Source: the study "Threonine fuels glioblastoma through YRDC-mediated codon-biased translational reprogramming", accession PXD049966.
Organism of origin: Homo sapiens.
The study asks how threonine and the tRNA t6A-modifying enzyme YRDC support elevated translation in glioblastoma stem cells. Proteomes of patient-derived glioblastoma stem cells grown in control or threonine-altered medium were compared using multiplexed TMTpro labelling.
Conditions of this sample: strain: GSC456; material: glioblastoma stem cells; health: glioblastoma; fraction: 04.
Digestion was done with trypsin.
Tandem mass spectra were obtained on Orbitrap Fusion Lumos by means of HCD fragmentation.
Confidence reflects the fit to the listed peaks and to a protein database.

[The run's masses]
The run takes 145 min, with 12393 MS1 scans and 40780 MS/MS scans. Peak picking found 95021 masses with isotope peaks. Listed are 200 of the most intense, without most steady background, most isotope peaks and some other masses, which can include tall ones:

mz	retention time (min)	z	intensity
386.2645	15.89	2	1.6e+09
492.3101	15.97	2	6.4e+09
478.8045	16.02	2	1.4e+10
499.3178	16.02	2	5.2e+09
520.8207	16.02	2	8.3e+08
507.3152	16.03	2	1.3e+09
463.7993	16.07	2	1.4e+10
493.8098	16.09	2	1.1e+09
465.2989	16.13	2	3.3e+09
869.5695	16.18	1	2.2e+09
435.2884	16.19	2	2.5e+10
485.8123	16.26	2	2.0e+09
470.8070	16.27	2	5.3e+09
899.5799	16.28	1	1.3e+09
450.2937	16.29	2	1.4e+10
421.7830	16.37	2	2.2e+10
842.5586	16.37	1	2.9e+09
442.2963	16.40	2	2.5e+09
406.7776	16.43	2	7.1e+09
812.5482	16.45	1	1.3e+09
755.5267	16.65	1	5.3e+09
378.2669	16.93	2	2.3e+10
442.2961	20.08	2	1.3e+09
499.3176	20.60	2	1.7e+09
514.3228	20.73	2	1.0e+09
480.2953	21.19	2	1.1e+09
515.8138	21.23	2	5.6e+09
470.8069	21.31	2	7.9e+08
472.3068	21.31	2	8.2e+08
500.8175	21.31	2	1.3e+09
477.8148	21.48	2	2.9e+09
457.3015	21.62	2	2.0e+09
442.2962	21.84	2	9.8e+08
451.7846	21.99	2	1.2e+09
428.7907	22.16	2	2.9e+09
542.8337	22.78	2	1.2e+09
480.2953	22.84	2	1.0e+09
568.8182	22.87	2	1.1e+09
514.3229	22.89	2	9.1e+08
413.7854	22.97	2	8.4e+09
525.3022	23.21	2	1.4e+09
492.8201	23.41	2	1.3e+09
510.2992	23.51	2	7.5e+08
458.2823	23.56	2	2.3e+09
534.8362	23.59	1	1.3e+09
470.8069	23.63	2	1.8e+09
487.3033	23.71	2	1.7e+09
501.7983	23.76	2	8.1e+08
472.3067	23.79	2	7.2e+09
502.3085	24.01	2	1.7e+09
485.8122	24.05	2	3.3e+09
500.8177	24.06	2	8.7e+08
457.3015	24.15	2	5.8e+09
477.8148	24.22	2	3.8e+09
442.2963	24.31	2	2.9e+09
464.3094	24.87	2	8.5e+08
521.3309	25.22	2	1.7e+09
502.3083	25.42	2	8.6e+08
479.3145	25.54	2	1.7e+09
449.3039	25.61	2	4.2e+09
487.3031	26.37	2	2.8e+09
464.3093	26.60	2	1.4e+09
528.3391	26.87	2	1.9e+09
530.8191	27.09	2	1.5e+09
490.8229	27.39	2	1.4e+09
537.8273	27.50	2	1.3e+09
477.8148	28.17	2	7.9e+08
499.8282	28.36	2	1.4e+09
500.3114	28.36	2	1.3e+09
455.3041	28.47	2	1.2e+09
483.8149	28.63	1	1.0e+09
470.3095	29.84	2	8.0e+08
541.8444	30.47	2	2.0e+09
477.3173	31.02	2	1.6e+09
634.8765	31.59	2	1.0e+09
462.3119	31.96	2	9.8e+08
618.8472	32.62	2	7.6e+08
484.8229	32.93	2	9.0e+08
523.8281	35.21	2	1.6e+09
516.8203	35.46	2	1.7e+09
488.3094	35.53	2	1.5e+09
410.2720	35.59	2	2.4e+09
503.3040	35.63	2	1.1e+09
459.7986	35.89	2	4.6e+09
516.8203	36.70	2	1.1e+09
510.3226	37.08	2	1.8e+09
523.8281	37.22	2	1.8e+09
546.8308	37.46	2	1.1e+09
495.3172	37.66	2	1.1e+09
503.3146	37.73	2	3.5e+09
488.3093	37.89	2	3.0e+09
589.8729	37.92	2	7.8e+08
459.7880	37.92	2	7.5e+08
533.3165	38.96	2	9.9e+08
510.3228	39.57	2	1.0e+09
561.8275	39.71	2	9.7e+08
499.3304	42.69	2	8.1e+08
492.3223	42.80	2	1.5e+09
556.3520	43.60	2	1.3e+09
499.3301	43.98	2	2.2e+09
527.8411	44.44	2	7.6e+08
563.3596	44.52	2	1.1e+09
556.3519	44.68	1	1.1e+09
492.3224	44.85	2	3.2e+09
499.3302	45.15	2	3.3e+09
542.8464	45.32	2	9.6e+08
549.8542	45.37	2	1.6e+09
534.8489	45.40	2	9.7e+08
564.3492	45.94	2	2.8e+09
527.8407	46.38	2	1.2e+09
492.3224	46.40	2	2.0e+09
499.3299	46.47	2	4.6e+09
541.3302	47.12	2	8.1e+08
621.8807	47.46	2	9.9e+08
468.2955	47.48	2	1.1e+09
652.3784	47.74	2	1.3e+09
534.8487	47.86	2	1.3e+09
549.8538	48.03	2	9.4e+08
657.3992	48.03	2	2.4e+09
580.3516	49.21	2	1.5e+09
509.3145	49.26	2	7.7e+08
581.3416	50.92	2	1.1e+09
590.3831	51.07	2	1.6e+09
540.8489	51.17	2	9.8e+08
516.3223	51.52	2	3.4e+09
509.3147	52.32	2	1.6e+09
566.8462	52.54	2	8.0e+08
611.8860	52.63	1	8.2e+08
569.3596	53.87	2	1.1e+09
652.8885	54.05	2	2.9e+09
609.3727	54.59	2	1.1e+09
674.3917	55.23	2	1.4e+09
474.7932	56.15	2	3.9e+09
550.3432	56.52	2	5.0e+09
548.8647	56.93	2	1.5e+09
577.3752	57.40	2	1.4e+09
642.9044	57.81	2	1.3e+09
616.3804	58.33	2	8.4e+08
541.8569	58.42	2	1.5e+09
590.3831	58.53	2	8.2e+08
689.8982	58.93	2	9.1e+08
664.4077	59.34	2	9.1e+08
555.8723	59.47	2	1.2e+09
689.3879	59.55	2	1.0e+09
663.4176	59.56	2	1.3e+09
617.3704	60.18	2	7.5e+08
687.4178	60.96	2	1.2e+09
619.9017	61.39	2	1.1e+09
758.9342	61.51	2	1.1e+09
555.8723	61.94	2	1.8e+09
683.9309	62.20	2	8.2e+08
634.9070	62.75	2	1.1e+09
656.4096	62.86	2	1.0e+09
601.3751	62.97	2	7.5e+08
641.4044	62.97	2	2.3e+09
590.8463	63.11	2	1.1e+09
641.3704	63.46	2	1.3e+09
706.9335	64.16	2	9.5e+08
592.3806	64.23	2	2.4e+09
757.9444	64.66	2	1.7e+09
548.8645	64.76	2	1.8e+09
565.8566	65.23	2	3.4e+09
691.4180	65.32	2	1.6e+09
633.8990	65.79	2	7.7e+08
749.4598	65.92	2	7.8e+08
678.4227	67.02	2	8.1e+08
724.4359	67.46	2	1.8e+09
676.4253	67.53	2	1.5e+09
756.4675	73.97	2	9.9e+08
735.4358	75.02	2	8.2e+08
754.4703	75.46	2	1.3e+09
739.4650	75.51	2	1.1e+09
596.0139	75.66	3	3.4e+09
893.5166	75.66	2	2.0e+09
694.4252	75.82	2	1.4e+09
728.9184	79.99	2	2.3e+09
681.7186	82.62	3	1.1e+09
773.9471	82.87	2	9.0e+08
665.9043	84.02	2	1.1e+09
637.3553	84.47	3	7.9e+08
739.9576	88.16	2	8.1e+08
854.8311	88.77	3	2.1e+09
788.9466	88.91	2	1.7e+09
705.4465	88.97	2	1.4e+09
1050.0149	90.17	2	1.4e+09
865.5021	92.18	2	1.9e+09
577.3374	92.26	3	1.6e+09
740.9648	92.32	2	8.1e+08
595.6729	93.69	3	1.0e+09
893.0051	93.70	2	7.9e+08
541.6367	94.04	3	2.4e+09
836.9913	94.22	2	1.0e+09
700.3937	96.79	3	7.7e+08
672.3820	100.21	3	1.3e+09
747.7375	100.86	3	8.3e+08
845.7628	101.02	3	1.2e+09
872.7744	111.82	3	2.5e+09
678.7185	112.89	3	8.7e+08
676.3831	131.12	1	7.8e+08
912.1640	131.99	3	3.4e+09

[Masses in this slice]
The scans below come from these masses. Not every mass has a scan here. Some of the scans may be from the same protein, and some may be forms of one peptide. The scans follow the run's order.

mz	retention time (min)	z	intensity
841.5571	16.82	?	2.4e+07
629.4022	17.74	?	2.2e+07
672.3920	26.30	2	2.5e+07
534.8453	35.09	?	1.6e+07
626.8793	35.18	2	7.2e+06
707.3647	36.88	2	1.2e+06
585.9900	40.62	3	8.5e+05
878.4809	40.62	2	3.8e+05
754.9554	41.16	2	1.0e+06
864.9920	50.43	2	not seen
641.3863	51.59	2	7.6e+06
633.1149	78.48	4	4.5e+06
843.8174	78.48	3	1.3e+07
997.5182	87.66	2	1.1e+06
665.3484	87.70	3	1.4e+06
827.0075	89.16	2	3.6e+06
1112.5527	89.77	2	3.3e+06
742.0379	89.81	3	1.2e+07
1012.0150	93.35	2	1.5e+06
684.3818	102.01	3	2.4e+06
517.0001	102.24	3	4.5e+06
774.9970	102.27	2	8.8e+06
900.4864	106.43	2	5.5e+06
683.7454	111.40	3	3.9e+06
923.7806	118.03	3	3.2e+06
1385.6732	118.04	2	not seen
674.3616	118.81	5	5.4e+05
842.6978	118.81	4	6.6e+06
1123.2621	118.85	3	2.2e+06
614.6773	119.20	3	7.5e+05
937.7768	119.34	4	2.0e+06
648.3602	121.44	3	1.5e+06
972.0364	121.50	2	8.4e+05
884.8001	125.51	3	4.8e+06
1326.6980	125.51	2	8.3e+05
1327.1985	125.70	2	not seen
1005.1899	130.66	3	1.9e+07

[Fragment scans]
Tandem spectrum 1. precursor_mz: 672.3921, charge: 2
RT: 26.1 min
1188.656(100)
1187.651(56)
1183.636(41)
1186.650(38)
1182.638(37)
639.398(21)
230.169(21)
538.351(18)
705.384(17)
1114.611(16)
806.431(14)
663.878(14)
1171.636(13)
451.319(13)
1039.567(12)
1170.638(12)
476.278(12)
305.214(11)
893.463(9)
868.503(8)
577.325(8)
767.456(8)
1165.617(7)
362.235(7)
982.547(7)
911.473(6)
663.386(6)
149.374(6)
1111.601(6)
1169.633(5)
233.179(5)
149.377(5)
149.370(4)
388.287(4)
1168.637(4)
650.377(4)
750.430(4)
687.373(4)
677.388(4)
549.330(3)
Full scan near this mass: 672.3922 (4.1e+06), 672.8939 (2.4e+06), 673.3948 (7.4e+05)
Possible identities:
  [TMTpro]-GNTQTSK[TMTpro] (almost certain, 99%)
Protein: Rab3 GTPase-activating protein non-catalytic subunit (RAB3GAP2, Q9H2M9)
Peak annotations: 305.214 [whole tag], 362.235 [b1], 451.319 [y1], 476.278 [b2], 538.351 [y2], 549.330 [a3], 577.325 [b3], 639.398 [y3], 663.386 [p-H2O^2+], 663.878 [p-NH3^2+], 677.388 [a4], 687.373 [b4-H2O], 705.384 [b4], 750.430 [y4-NH3], 767.456 [y4], 806.431 [b5], 868.503 [y5], 893.463 [b6], 982.547 [y6]

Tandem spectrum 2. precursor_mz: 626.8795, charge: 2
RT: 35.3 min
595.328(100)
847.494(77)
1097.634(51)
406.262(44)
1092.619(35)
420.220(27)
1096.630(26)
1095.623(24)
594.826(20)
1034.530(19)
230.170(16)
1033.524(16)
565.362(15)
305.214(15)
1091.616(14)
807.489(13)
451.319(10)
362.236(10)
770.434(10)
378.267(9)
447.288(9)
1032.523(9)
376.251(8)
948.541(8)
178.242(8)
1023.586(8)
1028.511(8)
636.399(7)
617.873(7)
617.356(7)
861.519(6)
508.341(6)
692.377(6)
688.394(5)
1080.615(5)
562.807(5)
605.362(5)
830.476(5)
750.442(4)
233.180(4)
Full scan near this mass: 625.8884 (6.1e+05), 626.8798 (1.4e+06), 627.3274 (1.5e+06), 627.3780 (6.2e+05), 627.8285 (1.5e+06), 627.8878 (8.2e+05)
Possible identities:
  [TMTpro]-TPNAGGK[TMTpro] (almost certain, 99%)
Protein: Zinc finger CCCH domain-containing protein 4 (ZC3H4, Q9UPT8)
Peak annotations: 305.214 [whole tag], 378.267 [a1], 406.262 [b1], 451.319 [y1], 508.341 [y2], 565.362 [y3], 617.356 [b3], 617.873 [p-H2O^2+], 636.399 [y4], 688.394 [b4], 750.442 [y5], 830.476 [y6-NH3], 847.494 [y6]

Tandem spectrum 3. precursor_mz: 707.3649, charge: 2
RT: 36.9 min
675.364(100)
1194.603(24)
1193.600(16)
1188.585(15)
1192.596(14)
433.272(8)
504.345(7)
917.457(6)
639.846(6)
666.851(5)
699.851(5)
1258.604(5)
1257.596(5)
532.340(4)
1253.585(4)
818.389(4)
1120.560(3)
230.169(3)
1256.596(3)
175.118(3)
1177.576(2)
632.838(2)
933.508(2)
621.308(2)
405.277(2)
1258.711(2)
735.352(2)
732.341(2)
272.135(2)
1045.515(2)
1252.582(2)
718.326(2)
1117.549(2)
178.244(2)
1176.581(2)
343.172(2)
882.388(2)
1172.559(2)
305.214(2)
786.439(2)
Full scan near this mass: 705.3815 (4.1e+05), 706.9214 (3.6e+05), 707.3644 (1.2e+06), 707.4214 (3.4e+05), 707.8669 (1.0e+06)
Possible identities:
  [TMTpro]-QVM[Oxidation]NGFQNR (highly likely, 90%)
Protein: Procathepsin L (CTSL, P07711)
Peak annotations: 175.118 [y1], 272.135 [y2-NH3], 305.214 [whole tag], 405.277 [a1], 433.272 [b1], 504.345 [a2], 532.340 [b2], 621.308 [y5], 675.364 [p-CH4SO^2+], 718.326 [y6-NH3], 735.352 [y6], 786.439 [b5-CH4SO], 818.389 [y7-CH4SO], 882.388 [y7], 917.457 [y8-CH4SO], 933.508 [b6-CH4SO]

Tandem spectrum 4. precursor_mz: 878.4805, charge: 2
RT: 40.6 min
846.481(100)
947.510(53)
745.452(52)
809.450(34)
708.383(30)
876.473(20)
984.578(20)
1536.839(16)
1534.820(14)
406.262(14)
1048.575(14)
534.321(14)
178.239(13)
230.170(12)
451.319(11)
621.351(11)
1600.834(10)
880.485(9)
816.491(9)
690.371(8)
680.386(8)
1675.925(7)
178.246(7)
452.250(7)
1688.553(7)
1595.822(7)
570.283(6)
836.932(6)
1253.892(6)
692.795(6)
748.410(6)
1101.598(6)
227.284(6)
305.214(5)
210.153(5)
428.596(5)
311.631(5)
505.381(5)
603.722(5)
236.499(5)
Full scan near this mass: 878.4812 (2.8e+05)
Possible identities:
  [TMTpro]-TQSSPAAPGGM[Oxidation]K[TMTpro] (almost certain, 99%)
Protein: Histone deacetylase 5 (HDAC5, Q9UQL6)
Peak annotations: 305.214 [whole tag], 406.262 [b1], 451.319 [y1], 534.321 [b2], 621.351 [b3], 680.386 [a4], 690.371 [b4-H2O], 708.383 [b4], 745.452 [y5-CH4SO], 809.450 [y5], 816.491 [y6-CH4SO], 846.481 [p-CH4SO^2+], 876.473 [b6], 880.485 [y6], 947.510 [b7], 984.578 [y8-CH4SO], 1048.575 [y8]

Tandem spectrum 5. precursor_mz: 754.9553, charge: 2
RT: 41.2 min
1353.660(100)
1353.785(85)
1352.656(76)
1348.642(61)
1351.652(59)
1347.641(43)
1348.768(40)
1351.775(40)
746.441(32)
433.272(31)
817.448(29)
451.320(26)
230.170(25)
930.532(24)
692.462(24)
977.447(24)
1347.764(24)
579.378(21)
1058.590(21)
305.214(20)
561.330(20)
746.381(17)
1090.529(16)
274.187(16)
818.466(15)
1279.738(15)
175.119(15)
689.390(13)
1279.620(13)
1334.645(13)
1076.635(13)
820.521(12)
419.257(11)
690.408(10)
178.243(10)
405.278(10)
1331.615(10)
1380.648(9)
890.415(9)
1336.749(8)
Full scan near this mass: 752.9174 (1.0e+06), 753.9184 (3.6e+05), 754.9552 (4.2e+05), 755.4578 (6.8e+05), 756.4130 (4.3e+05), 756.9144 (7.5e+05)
Possible identities:
  [TMTpro]-QQQQLQK[TMTpro] (highly likely, 90%)
  [TMTpro]-QQQQIQK[TMTpro] (less likely, 5%)
Protein: Histone deacetylase 5 (HDAC5, Q9UQL6) (or a close relative)
Peak annotations, assuming the first: 305.214 [whole tag], 405.278 [a1], 433.272 [b1], 451.320 [y1], 561.330 [b2], 579.378 [y2], 689.390 [b3], 692.462 [y3], 746.441 [p-NH3^2+], 817.448 [b4], 820.521 [y4], 930.532 [b5], 1058.590 [b6], 1076.635 [y6]

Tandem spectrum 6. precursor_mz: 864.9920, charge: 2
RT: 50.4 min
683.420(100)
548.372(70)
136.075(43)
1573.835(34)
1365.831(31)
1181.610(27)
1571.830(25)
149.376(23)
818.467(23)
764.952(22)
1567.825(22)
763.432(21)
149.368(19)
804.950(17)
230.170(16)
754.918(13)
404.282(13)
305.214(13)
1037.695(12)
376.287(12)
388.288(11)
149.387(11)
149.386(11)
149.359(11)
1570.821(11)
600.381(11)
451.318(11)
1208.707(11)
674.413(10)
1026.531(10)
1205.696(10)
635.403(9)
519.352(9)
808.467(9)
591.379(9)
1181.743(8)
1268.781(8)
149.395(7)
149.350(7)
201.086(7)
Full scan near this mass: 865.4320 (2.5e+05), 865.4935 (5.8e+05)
Possible identities:
  [Acetyl]-ASYPSGSGK[TMTpro]PK[TMTpro] (almost certain, 99%)
Protein: AMP deaminase 2 (AMPD2, Q01433)
Peak annotations: 136.075 [imm(Y)], 201.086 [b2], 305.214 [whole tag], 451.318 [y1], 548.372 [y2], 591.379 [y6^2+], 674.413 [y8-H2O^2+], 683.420 [y8^2+], 764.952 [y9^2+], 808.467 [y10^2+], 818.467 [int(PSGSGK[TMTpro])], 1037.695 [y4], 1181.610 [b9], 1181.743 [y6], 1268.781 [y7], 1365.831 [y8]

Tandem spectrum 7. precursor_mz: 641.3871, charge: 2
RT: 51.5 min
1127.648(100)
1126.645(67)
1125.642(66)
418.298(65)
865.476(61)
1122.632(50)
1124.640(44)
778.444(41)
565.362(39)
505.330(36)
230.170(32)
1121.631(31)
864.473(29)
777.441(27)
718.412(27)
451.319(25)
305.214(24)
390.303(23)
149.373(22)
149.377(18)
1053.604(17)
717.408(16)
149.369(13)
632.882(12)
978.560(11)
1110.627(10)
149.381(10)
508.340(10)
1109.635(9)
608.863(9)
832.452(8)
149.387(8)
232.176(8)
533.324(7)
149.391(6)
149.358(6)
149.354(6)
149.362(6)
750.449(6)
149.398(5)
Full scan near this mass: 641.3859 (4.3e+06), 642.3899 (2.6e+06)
Possible identities:
  [TMTpro]-LSPDGGK[TMTpro] (highly likely, 90%)
  [TMTpro]-ISPDGGK[TMTpro] (less likely, 5%)
Protein: HEAT repeat-containing protein 1 (HEATR1, Q9H583) (or a close relative)
Peak annotations, assuming the first: 305.214 [whole tag], 390.303 [a1], 418.298 [b1], 451.319 [y1], 505.330 [b2], 508.340 [y2], 565.362 [y3], 717.408 [b4], 777.441 [y5], 864.473 [y6]

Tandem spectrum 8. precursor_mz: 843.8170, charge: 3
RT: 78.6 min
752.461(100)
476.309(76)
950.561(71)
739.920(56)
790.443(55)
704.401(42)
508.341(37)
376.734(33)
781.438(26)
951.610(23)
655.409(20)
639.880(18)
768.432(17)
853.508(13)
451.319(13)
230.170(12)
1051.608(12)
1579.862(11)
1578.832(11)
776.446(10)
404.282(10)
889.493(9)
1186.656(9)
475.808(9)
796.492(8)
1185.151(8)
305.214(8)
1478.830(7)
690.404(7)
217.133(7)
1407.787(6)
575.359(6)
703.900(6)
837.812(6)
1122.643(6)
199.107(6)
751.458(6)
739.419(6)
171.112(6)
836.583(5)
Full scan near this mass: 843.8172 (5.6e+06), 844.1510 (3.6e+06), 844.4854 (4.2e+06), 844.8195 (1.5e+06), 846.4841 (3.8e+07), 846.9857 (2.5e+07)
Possible identities:
  [TMTpro]-VK[TMTpro]DPTEEATPTPFGK[TMTpro] (almost certain, 99%)
Protein: Rab3 GTPase-activating protein non-catalytic subunit (RAB3GAP2, Q9H2M9)
Peak annotations: 171.112 [int(PT-CO)], 199.107 [int(PT)], 305.214 [whole tag], 376.734 [y4^2+], 404.282 [b1], 451.319 [y1], 476.309 [b3^2+], 508.341 [y2], 575.359 [b5^2+], 639.880 [b6^2+], 655.409 [y3], 704.401 [b7^2+], 739.920 [b8^2+], 752.461 [y4], 781.438 [b9-H2O^2+], 790.443 [b9^2+], 836.583 [b2], 837.812 [p-H2O^3+], 853.508 [y5], 889.493 [b11^2+], 950.561 [y6], 951.610 [b3], 1051.608 [y7], 1122.643 [y8], 1407.787 [b7], 1478.830 [b8], 1578.832 [y12]

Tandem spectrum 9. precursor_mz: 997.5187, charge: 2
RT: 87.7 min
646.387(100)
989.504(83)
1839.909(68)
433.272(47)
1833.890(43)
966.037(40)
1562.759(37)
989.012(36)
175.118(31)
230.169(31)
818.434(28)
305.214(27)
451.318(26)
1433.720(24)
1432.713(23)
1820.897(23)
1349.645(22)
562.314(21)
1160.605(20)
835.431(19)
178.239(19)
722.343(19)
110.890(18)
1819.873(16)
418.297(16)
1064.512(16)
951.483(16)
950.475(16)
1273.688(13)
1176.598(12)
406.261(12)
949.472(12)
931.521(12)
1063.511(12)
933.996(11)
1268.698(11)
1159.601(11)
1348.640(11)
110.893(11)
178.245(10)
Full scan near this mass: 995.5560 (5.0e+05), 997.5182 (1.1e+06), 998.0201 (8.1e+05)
Possible identities:
  [TMTpro]-QEC[Carbamidomethyl]LNNIGDASSLIR (almost certain, 99%)
Protein: Transportin-2 (TNPO2, O14787)
Peak annotations: 175.118 [y1], 305.214 [whole tag], 433.272 [b1], 562.314 [b2], 646.387 [y6], 722.343 [b3], 818.434 [y8], 835.431 [b4], 931.521 [y9], 949.472 [b5], 989.012 [p-NH3^2+], 1063.511 [b6], 1159.601 [y11], 1176.598 [b7], 1348.640 [b9], 1432.713 [y13], 1433.720 [y13 M+1]

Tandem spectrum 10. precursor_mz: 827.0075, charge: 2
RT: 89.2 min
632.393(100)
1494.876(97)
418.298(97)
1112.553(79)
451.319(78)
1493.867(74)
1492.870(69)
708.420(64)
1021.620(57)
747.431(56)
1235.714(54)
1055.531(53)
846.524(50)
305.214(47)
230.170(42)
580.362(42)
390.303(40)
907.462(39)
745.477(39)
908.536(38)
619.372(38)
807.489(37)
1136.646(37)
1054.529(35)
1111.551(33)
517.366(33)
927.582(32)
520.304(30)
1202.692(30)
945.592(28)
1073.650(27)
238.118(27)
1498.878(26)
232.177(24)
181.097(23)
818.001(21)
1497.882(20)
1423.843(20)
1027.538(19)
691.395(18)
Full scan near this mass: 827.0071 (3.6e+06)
Possible identities:
  [TMTpro]-LVDITDIQK[TMTpro] (almost certain, 99%)
Protein: GRAM domain-containing protein 4 (GRAMD4, Q6IC98)
Peak annotations: 305.214 [whole tag], 390.303 [a1], 418.298 [b1], 451.319 [y1], 517.366 [b2], 632.393 [b3], 745.477 [b4], 807.489 [y4], 818.001 [p-H2O^2+], 846.524 [b5], 908.536 [y5], 1021.620 [y6], 1136.646 [y7], 1202.692 [b8], 1235.714 [y8]

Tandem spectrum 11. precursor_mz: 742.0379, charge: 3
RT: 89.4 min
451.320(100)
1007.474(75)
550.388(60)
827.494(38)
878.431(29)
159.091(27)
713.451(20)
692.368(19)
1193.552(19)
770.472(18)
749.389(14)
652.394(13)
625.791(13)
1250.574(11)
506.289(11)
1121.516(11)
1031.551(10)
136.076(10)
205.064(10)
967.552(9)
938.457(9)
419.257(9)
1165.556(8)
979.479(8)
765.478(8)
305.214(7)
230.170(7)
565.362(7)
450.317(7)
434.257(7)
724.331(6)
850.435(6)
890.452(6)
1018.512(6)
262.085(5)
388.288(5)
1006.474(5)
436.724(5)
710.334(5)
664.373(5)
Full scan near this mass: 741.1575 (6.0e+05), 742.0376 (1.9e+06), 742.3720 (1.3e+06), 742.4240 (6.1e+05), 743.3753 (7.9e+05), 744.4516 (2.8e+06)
Possible identities:
  [TMTpro]-NSWGEEWGM[Oxidation]GGYVK[TMTpro] (almost certain, 99%)
Protein: Procathepsin L (CTSL, P07711)
Peak annotations: 136.076 [imm(Y)], 159.091 [imm(W)], 205.064 [int(GM[Oxidation])], 262.085 [int(GM[Oxidation]G)], 305.214 [whole tag], 419.257 [b1], 451.320 [y1], 506.289 [b2], 550.388 [y2], 664.373 [a3], 692.368 [b3], 713.451 [y3], 749.389 [b4], 770.472 [y4], 827.494 [y5], 850.435 [a5], 878.431 [b5], 967.552 [y7-CH4SO], 979.479 [a6], 1007.474 [b6], 1031.551 [y7], 1165.556 [a7], 1193.552 [b7], 1250.574 [b8]

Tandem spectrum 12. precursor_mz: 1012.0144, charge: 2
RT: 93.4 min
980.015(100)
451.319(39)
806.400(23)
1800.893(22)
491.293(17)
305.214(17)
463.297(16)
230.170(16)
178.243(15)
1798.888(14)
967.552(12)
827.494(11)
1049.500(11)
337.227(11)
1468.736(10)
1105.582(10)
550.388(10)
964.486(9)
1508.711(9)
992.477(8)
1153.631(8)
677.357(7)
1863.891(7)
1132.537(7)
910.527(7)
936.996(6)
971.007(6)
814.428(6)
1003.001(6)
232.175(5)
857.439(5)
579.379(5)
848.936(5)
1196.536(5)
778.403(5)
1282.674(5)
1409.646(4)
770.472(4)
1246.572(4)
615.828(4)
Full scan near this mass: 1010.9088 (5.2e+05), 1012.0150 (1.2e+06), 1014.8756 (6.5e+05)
Relative to scan 11, the neutral mass is about 201.08 Da lighter. Recurring here: scan 11's y1, y2, y4 and y5. Moved by the same mass: scan 11's b3 to 491.293 (b1 here), b5 to 677.357 (b3 here), b6 to 806.400 (b4 here), b7 to 992.477 (b5 here), b8 to 1049.500 (b6 here).
Possible identities:
  [TMTpro]-WGEEWGM[Oxidation]GGYVK[TMTpro] (almost certain, 99%)
Protein: Procathepsin L (CTSL, P07711)
Peak annotations: 305.214 [whole tag], 451.319 [y1], 463.297 [a1], 491.293 [b1], 550.388 [y2], 677.357 [b3], 770.472 [y4], 778.403 [a4], 806.400 [b4], 827.494 [y5], 910.527 [y6-CH4SO], 964.486 [a5], 967.552 [y7-CH4SO], 980.015 [p-CH4SO^2+], 992.477 [b5], 1003.001 [p-H2O^2+], 1049.500 [b6], 1132.537 [b7-CH4SO], 1153.631 [y8-CH4SO], 1196.536 [b7], 1246.572 [b9-CH4SO], 1282.674 [y9-CH4SO], 1409.646 [b10-CH4SO], 1468.736 [y11-CH4SO], 1508.711 [b11-CH4SO]

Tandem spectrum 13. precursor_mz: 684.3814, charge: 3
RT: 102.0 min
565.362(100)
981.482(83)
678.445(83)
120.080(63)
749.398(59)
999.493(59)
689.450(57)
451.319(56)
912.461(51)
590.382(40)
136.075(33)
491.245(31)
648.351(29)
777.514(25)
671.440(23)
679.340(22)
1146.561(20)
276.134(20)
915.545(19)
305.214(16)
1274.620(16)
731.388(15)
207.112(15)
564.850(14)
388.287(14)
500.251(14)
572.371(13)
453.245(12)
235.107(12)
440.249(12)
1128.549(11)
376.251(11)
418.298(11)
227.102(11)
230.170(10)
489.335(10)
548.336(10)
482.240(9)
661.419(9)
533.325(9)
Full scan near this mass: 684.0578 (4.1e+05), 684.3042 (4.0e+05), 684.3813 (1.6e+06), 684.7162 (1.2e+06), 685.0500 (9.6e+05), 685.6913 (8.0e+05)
Possible identities:
  [TMTpro]-LDDTYSFQVINK[TMTpro] (almost certain, 99%)
Protein: HEAT repeat-containing protein 1 (HEATR1, Q9H583)
Peak annotations: 120.080 [imm(F)], 136.075 [imm(Y)], 207.112 [int(SF-CO)], 235.107 [int(SF)], 276.134 [int(FQ)], 305.214 [whole tag], 418.298 [b1], 451.319 [y1], 533.325 [b2], 548.336 [y2-NH3], 565.362 [y2], 648.351 [b3], 661.419 [y3-NH3], 678.445 [y3], 731.388 [b4-H2O], 749.398 [b4], 777.514 [y4], 912.461 [b5], 981.482 [b6-H2O], 999.493 [b6], 1128.549 [b7-H2O], 1146.561 [b7], 1274.620 [b8]

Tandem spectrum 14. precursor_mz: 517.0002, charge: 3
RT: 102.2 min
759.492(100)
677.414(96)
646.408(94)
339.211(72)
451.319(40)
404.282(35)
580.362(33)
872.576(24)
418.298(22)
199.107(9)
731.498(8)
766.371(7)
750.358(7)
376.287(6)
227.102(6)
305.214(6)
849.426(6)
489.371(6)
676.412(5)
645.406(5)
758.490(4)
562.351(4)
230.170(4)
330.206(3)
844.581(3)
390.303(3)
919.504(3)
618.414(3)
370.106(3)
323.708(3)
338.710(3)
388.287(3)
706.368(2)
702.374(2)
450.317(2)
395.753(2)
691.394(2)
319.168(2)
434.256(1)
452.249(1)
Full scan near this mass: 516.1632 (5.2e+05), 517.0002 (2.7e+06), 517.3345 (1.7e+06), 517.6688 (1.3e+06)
Possible identities:
  [TMTpro]-VIELLPEK[TMTpro] (almost certain, 99%)
Protein: Rab3 GTPase-activating protein non-catalytic subunit (RAB3GAP2, Q9H2M9)
Peak annotations: 199.107 [int(PE-CO)], 227.102 [int(PE)], 305.214 [whole tag], 330.206 [y3-H2O^2+], 339.211 [y3^2+], 376.287 [a1], 395.753 [y4^2+], 404.282 [b1], 451.319 [y1], 489.371 [a2], 562.351 [y2-H2O], 580.362 [y2], 618.414 [a3], 646.408 [b3], 677.414 [y3], 731.498 [a4], 759.492 [b4], 844.581 [a5], 872.576 [b5]

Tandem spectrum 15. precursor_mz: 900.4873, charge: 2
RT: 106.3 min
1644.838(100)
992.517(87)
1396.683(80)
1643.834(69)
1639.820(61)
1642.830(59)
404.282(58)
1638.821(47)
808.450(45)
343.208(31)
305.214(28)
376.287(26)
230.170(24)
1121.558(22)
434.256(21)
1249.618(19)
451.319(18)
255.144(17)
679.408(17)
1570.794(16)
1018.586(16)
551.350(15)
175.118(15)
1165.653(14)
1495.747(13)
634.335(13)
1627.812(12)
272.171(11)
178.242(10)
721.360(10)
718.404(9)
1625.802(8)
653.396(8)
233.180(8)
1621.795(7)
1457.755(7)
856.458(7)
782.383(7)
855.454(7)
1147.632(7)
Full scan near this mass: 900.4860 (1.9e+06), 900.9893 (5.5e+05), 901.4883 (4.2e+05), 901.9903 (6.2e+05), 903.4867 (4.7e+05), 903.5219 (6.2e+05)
Possible identities:
  [TMTpro]-VFQEPLFYEAPR (almost certain, 99%)
Protein: Procathepsin L (CTSL, P07711)
Peak annotations: 175.118 [y1], 255.144 [y2-NH3], 272.171 [y2], 305.214 [whole tag], 343.208 [y3], 376.287 [a1], 404.282 [b1], 551.350 [b2], 679.408 [b3], 782.383 [y6], 808.450 [b4], 992.517 [y8], 1018.586 [b6], 1121.558 [y9], 1165.653 [b7], 1249.618 [y10], 1396.683 [y11], 1457.755 [b9]

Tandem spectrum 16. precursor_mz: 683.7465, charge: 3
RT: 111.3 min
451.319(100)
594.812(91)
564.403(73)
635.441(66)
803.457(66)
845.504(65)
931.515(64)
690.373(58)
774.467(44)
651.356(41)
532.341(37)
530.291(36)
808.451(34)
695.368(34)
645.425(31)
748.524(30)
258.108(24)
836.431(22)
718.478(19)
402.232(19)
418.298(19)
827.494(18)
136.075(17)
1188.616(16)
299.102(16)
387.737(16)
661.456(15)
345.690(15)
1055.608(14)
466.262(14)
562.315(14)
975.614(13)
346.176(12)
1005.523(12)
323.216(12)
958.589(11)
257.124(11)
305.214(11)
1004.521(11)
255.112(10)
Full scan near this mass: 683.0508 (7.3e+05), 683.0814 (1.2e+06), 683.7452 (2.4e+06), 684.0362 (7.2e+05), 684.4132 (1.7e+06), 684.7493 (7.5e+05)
Possible identities:
  [TMTpro]-EQQLQQELLALK[TMTpro] (almost certain, 99%)
Protein: Histone deacetylase 5 (HDAC5, Q9UQL6) (or a close relative)
Peak annotations: 305.214 [whole tag], 451.319 [y1], 562.315 [b2], 564.403 [y2], 635.441 [y3], 690.373 [b3], 748.524 [y4], 803.457 [b4], 931.515 [b5], 1188.616 [b7]

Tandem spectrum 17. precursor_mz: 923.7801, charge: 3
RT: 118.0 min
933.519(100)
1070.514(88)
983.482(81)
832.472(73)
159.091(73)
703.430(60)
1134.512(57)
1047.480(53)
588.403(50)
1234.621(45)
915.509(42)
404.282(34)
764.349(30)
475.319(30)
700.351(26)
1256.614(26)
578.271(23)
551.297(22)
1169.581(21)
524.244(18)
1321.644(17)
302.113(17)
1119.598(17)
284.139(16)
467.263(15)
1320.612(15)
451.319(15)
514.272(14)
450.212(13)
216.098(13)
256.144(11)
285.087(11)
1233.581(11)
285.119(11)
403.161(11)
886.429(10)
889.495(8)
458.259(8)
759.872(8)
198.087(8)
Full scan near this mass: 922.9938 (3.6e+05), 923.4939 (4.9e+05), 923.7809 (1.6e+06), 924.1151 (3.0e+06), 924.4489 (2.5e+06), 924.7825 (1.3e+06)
Possible identities:
  [TMTpro]-VAIDETWDSQSVSPWWQQM[Oxidation]R (almost certain, 99%)
Protein: Rab3 GTPase-activating protein non-catalytic subunit (RAB3GAP2, Q9H2M9)
Peak annotations: 159.091 [imm(W)], 198.087 [int(SQ-H2O)], 216.098 [int(SQ)], 256.144 [int(PW-CO)], 284.139 [int(PW)], 302.113 [int(WD)], 403.161 [int(TWD)], 404.282 [b1], 450.212 [y3], 475.319 [b2], 514.272 [y4-CH4SO], 524.244 [y7^2+], 578.271 [y4], 588.403 [b3], 700.351 [y5-CH4SO], 703.430 [b4], 764.349 [y5], 832.472 [b5], 886.429 [y6-CH4SO], 915.509 [b6-H2O], 933.519 [b6], 983.482 [y7-CH4SO], 1047.480 [y7], 1070.514 [y8-CH4SO], 1119.598 [b7], 1134.512 [y8], 1169.581 [y9-CH4SO], 1233.581 [y9], 1234.621 [b8], 1256.614 [y10-CH4SO], 1320.612 [y10]

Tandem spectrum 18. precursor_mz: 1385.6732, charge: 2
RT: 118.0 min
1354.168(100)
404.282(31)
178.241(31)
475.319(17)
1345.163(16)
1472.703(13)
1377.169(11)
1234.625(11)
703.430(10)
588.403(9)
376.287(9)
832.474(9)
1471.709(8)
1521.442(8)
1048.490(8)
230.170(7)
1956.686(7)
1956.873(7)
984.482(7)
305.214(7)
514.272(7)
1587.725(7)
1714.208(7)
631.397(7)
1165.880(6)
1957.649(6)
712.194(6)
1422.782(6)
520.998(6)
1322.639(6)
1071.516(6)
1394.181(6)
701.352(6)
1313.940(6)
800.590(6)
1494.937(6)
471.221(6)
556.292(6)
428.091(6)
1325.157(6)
Possible identities:
  [TMTpro]-VAIDETWDSQSVSPWWQQM[Oxidation]R selected as M+1 (about even, 45%)
  [TMTpro]-VAIDETWDSQSVSPW[Oxidation]WQQMR selected as M+1 (less likely, 15%)
  [TMTpro]-VAIDETWDSQSVSPWW[Oxidation]QQMR selected as M+1 (less likely, 15%)
Protein: Rab3 GTPase-activating protein non-catalytic subunit (RAB3GAP2, Q9H2M9), if the peptide is right
Peak annotations, assuming the first: 305.214 [whole tag], 376.287 [a1], 404.282 [b1], 475.319 [b2], 514.272 [y4-CH4SO], 588.403 [b3], 703.430 [b4], 832.474 [b5], 1234.625 [b8], 1471.709 [y12-CH4SO], 1472.703 [y12-CH4SO M+1]

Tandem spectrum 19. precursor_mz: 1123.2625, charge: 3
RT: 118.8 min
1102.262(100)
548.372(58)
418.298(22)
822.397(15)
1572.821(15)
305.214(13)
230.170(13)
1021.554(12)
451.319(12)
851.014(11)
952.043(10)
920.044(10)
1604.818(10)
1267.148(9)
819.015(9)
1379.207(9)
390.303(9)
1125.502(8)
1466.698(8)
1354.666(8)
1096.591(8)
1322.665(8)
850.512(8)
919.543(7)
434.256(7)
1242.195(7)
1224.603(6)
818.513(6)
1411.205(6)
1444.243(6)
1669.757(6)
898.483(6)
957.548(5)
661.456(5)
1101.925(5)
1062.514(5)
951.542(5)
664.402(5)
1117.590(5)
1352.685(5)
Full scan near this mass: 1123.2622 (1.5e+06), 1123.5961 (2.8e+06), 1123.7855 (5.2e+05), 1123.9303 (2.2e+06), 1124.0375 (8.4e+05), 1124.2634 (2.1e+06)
Possible identities:
  [TMTpro]-IC[Carbamidomethyl]EDSSELLDSDALNRPLNIM[Oxidation]IPK[TMTpro] (highly likely, 90%)
Protein: Transportin-2 (TNPO2, O14787)
Peak annotations: 305.214 [whole tag], 390.303 [a1], 418.298 [b1], 451.319 [y1], 548.372 [y2], 661.456 [y3], 818.513 [y12-CH4SO^2+], 819.015 [y12-CH4SO^2+ M+1], 822.397 [b4], 850.512 [y12^2+], 851.014 [y12^2+ M+1], 919.543 [y14-CH4SO^2+], 920.044 [y14-CH4SO^2+ M+1], 951.542 [y14^2+], 952.043 [y14^2+ M+1], 1101.925 [p-CH4SO^3+], 1117.590 [p-NH3^3+], 1125.502 [b7], 1466.698 [b10]

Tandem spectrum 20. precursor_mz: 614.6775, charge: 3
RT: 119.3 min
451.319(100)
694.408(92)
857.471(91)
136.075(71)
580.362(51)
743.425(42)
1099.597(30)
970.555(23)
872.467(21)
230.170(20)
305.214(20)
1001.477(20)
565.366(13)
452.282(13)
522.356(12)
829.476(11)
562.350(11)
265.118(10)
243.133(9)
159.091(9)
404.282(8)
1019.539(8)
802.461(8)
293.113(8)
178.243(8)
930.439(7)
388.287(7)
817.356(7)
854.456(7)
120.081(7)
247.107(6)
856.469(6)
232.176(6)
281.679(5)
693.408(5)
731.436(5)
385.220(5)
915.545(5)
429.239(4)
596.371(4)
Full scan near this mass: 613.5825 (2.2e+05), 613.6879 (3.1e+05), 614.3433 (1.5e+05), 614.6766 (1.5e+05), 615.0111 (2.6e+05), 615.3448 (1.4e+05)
Possible identities:
  [TMTpro]-FLEYLEYEK[TMTpro] (almost certain, 99%)
Protein: Rab3 GTPase-activating protein non-catalytic subunit (RAB3GAP2, Q9H2M9)
Peak annotations: 120.081 [imm(F)], 136.075 [imm(Y)], 243.133 [int(LE)], 265.118 [int(EY-CO)], 281.679 [y2-H2O^2+], 293.113 [int(EY)], 305.214 [whole tag], 451.319 [y1], 452.282 [b1], 562.350 [y2-H2O], 565.366 [b2], 580.362 [y2], 694.408 [b3], 743.425 [y3], 829.476 [a4], 854.456 [y4-H2O], 857.471 [b4], 872.467 [y4], 970.555 [b5], 1099.597 [b6]

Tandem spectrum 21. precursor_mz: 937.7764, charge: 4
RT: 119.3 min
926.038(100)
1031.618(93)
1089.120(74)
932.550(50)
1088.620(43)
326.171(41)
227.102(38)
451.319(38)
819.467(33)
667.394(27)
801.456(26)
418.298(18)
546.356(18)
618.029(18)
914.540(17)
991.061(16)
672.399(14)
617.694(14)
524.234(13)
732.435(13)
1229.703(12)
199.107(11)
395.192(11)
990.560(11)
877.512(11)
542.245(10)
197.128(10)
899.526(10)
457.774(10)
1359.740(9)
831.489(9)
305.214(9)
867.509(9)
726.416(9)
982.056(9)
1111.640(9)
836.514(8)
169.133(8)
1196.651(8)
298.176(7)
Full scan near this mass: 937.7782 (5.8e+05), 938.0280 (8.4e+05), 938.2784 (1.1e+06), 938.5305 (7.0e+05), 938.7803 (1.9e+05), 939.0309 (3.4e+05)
Possible identities:
  [TMTpro]-IQWSIVPEVSEPVEPPK[TMTpro]EDLTVSEK[TMTpro] (almost certain, 99%)
Protein: GRAM domain-containing protein 4 (GRAMD4, Q6IC98)
Peak annotations: 169.133 [int(VP-CO)], 197.128 [int(VP)], 199.107 [int(PE-CO)], 227.102 [int(PE)], 305.214 [whole tag], 326.171 [int(VPE)], 418.298 [b1], 451.319 [y1], 542.245 [int(PEVSE)], 546.356 [b2], 617.694 [y11^3+], 618.029 [y11^3+ M+1], 667.394 [y3], 732.435 [b3], 801.456 [b4-H2O], 819.467 [b4], 867.509 [y5], 877.512 [y10^2+], 914.540 [b5-H2O], 926.038 [y11^2+], 932.550 [b5], 990.560 [y12^2+], 991.061 [y12^2+ M+1], 1031.618 [b6], 1088.620 [y14^2+], 1089.120 [y14^2+ M+1], 1111.640 [b7-NH3], 1196.651 [y16^2+]

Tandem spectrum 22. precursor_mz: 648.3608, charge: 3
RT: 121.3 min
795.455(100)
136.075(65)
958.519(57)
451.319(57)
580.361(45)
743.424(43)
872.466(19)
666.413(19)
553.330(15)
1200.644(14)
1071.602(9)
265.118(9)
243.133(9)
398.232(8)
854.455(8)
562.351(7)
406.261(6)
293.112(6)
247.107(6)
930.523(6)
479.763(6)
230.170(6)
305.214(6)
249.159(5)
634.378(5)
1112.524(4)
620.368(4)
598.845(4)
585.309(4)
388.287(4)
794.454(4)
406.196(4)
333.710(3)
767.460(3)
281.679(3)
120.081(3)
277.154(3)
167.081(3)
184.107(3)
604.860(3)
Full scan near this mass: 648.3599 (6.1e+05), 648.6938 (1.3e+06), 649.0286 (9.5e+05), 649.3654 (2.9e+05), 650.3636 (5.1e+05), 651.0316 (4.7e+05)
Compared with scan 20, this peptide measures about 101.05 Da heavier. The peaks in common include that scan's y1, y2, y3 and y4. Shifted by that mass: scan 20's b1 to 553.330 (b2 here), b2 to 666.413 (b3 here), b3 to 795.455 (b4 here), b4 to 958.519 (b5 here), b5 to 1071.602 (b6 here).
Possible identities:
  [TMTpro]-TFLEYLEYEK[TMTpro] (almost certain, 99%)
Protein: Rab3 GTPase-activating protein non-catalytic subunit (RAB3GAP2, Q9H2M9)
Peak annotations: 120.081 [imm(F)], 136.075 [imm(Y)], 243.133 [int(LE)], 249.159 [int(YL-CO)], 265.118 [int(EY-CO)], 277.154 [int(YL)], 281.679 [y2-H2O^2+], 293.112 [int(EY)], 305.214 [whole tag], 406.196 [int(LEY)], 406.261 [b1], 451.319 [y1], 553.330 [b2], 562.351 [y2-H2O], 580.361 [y2], 666.413 [b3], 743.424 [y3], 767.460 [a4], 795.455 [b4], 854.455 [y4-H2O], 872.466 [y4], 930.523 [a5], 958.519 [b5], 1071.602 [b6], 1200.644 [b7]

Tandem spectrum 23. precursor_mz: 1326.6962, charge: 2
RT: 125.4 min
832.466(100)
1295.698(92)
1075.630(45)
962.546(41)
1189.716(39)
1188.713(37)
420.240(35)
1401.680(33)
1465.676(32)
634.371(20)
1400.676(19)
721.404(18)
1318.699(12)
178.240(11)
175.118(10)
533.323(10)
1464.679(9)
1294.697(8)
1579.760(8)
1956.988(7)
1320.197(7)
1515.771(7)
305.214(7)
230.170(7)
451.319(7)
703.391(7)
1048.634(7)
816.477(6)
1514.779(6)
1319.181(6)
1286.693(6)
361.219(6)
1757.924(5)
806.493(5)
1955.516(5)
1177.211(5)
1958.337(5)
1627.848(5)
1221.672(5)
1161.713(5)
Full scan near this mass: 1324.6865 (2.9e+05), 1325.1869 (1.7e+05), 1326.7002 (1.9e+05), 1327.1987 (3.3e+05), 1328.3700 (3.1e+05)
Possible identities:
  [TMTpro]-DLTSIQLLPSGEM[Oxidation]DPNFISVR (almost certain, 99%)
Protein: Rab3 GTPase-activating protein non-catalytic subunit (RAB3GAP2, Q9H2M9)
Peak annotations: 175.118 [y1], 305.214 [whole tag], 361.219 [y3], 420.240 [b1], 533.323 [b2], 634.371 [b3], 703.391 [b4-H2O], 721.404 [b4], 816.477 [b5-H2O], 832.466 [y7], 962.546 [b6], 1075.630 [b7], 1188.713 [b8], 1189.716 [b8 M+1], 1294.697 [p-CH4SO^2+], 1400.676 [y13-CH4SO], 1464.679 [y13]

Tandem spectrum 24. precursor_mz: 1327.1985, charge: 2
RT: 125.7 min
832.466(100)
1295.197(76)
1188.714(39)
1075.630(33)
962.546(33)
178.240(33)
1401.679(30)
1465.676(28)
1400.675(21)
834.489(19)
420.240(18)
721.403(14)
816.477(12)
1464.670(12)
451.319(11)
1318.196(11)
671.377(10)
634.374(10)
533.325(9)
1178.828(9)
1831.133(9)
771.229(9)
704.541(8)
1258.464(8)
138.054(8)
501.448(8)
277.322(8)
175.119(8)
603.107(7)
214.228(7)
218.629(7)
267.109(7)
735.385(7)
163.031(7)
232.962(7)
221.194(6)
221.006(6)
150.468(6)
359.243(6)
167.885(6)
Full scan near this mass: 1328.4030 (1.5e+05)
Possible identities:
  [TMTpro]-DLTSIQLLPSGEM[Oxidation]DPNFISVR selected as M+1 (almost certain, 98%)
Protein: Rab3 GTPase-activating protein non-catalytic subunit (RAB3GAP2, Q9H2M9)
Peak annotations: 175.119 [y1], 420.240 [b1], 533.325 [b2], 634.374 [b3], 721.403 [b4], 816.477 [b5-H2O], 832.466 [y7], 834.489 [b5], 962.546 [b6], 1075.630 [b7], 1188.714 [b8], 1400.675 [y13-CH4SO], 1401.679 [y13-CH4SO M+1], 1464.670 [y13], 1465.676 [y13 M+1]

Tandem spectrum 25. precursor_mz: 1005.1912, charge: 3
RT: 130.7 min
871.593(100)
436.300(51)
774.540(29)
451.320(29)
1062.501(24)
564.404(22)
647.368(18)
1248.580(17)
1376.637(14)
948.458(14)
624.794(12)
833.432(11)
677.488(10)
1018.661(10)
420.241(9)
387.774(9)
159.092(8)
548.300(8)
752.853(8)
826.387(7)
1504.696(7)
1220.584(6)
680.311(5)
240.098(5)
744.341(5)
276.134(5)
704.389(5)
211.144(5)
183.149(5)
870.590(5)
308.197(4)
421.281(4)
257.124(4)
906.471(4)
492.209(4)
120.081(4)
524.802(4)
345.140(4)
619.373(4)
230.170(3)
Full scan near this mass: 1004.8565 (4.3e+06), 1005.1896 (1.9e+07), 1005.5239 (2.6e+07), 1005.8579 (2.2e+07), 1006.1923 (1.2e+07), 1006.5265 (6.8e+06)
Possible identities:
  [TMTpro]-DQVGEDNWQQFSEQFPPLLK[TMTpro] (almost certain, 99%)
Protein: Transportin-2 (TNPO2, O14787)
Peak annotations: 120.081 [imm(F)], 159.092 [imm(W)], 183.149 [int(PL-CO)], 211.144 [int(PL)], 257.124 [int(QQ)], 276.134 [int(QF)], 308.197 [int(PPL)], 345.140 [int(SEQ)], 387.774 [y4^2+], 420.241 [b1], 421.281 [int(PPLL)], 436.300 [y5^2+], 451.320 [y1], 492.209 [int(QFSE)], 548.300 [b2], 564.404 [y2], 619.373 [a3], 647.368 [b3], 677.488 [y3], 704.389 [b4], 774.540 [y4], 833.432 [b5], 871.593 [y5], 948.458 [b6], 1018.661 [y6], 1062.501 [b7], 1220.584 [a8], 1248.580 [b8], 1376.637 [b9], 1504.696 [b10]

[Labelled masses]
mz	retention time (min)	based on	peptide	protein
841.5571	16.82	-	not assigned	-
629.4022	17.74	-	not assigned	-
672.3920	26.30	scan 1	[TMTpro]-GNTQTSK[TMTpro]	RAB3GAP2
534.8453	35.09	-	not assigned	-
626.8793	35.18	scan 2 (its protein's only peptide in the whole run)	[TMTpro]-TPNAGGK[TMTpro]	ZC3H4 (rests on one peptide)
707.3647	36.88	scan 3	[TMTpro]-QVM[Oxidation]NGFQNR	CTSL
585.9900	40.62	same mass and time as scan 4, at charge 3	[TMTpro]-TQSSPAAPGGM[Oxidation]K[TMTpro]	HDAC5
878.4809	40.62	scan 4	[TMTpro]-TQSSPAAPGGM[Oxidation]K[TMTpro]	HDAC5
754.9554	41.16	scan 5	[TMTpro]-QQQQLQK[TMTpro]	HDAC5 (or a close relative)
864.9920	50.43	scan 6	[Acetyl]-ASYPSGSGK[TMTpro]PK[TMTpro]	AMPD2
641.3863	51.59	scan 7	[TMTpro]-LSPDGGK[TMTpro]	HEATR1 (or a close relative)
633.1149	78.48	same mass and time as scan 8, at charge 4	[TMTpro]-VK[TMTpro]DPTEEATPTPFGK[TMTpro]	RAB3GAP2
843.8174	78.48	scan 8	[TMTpro]-VK[TMTpro]DPTEEATPTPFGK[TMTpro]	RAB3GAP2
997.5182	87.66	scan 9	[TMTpro]-QEC[Carbamidomethyl]LNNIGDASSLIR	TNPO2
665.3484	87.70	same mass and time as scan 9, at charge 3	[TMTpro]-QEC[Carbamidomethyl]LNNIGDASSLIR	TNPO2
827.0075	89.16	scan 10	[TMTpro]-LVDITDIQK[TMTpro]	GRAMD4
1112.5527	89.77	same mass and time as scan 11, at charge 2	[TMTpro]-NSWGEEWGM[Oxidation]GGYVK[TMTpro]	CTSL
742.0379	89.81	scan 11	[TMTpro]-NSWGEEWGM[Oxidation]GGYVK[TMTpro]	CTSL
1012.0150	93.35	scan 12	[TMTpro]-WGEEWGM[Oxidation]GGYVK[TMTpro]	CTSL
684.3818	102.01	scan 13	[TMTpro]-LDDTYSFQVINK[TMTpro]	HEATR1
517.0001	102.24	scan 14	[TMTpro]-VIELLPEK[TMTpro]	RAB3GAP2
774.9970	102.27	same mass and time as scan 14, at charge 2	[TMTpro]-VIELLPEK[TMTpro]	RAB3GAP2
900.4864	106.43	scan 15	[TMTpro]-VFQEPLFYEAPR	CTSL
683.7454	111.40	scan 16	[TMTpro]-EQQLQQELLALK[TMTpro]	HDAC5 (or a close relative)
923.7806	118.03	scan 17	[TMTpro]-VAIDETWDSQSVSPWWQQM[Oxidation]R	RAB3GAP2
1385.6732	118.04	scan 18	[TMTpro]-VAIDETWDSQSVSPWWQQM[Oxidation]R selected as M+1 (only a guess)	RAB3GAP2, if the peptide is right
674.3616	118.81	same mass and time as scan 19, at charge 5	[TMTpro]-IC[Carbamidomethyl]EDSSELLDSDALNRPLNIM[Oxidation]IPK[TMTpro]	TNPO2
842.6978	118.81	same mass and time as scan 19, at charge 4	[TMTpro]-IC[Carbamidomethyl]EDSSELLDSDALNRPLNIM[Oxidation]IPK[TMTpro]	TNPO2
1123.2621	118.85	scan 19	[TMTpro]-IC[Carbamidomethyl]EDSSELLDSDALNRPLNIM[Oxidation]IPK[TMTpro]	TNPO2
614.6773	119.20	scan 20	[TMTpro]-FLEYLEYEK[TMTpro]	RAB3GAP2
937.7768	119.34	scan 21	[TMTpro]-IQWSIVPEVSEPVEPPK[TMTpro]EDLTVSEK[TMTpro]	GRAMD4
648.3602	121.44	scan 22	[TMTpro]-TFLEYLEYEK[TMTpro]	RAB3GAP2
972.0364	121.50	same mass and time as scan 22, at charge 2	[TMTpro]-TFLEYLEYEK[TMTpro]	RAB3GAP2
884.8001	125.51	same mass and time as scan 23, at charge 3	[TMTpro]-DLTSIQLLPSGEM[Oxidation]DPNFISVR	RAB3GAP2
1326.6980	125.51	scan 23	[TMTpro]-DLTSIQLLPSGEM[Oxidation]DPNFISVR	RAB3GAP2
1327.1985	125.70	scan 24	[TMTpro]-DLTSIQLLPSGEM[Oxidation]DPNFISVR selected as M+1	RAB3GAP2
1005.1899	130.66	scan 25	[TMTpro]-DQVGEDNWQQFSEQFPPLLK[TMTpro]	TNPO2

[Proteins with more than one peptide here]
- Scans 1, 8, 14, 17, 20, 22, 23 and 24: 7 peptides of Rab3 GTPase-activating protein non-catalytic subunit (RAB3GAP2, Q9H2M9). These scans cover residues 712-721, 806-825, 907-913, 1193-1213, 1234-1248 and 1364-1371 of its 1393 residues. Scan 18 may belong here too.
- Scans 3, 11, 12 and 15: 4 peptides of Procathepsin L (CTSL, P07711). These scans cover residues 90-98, 105-116 and 300-313 of its 333 residues.
- Scans 4, 5 and 16: 3 peptides of Histone deacetylase 5 (HDAC5, Q9UQL6). These scans cover residues 73-91 and 659-670 of its 1122 residues. 2 of the peptides could also come from a close relative.
- Scans 7 and 13: 2 peptides of HEAT repeat-containing protein 1 (HEATR1, Q9H583). These scans cover residues 1266-1272 and 1337-1348 of its 2144 residues. 1 of the peptides could also come from a close relative.
- Scans 9, 19 and 25: 3 peptides of Transportin-2 (TNPO2, O14787). These scans cover residues 91-105, 153-176 and 869-888 of its 897 residues.
- Scans 10 and 21: 2 peptides of GRAM domain-containing protein 4 (GRAMD4, Q6IC98). These scans cover residues 274-298 and 513-521 of its 578 residues.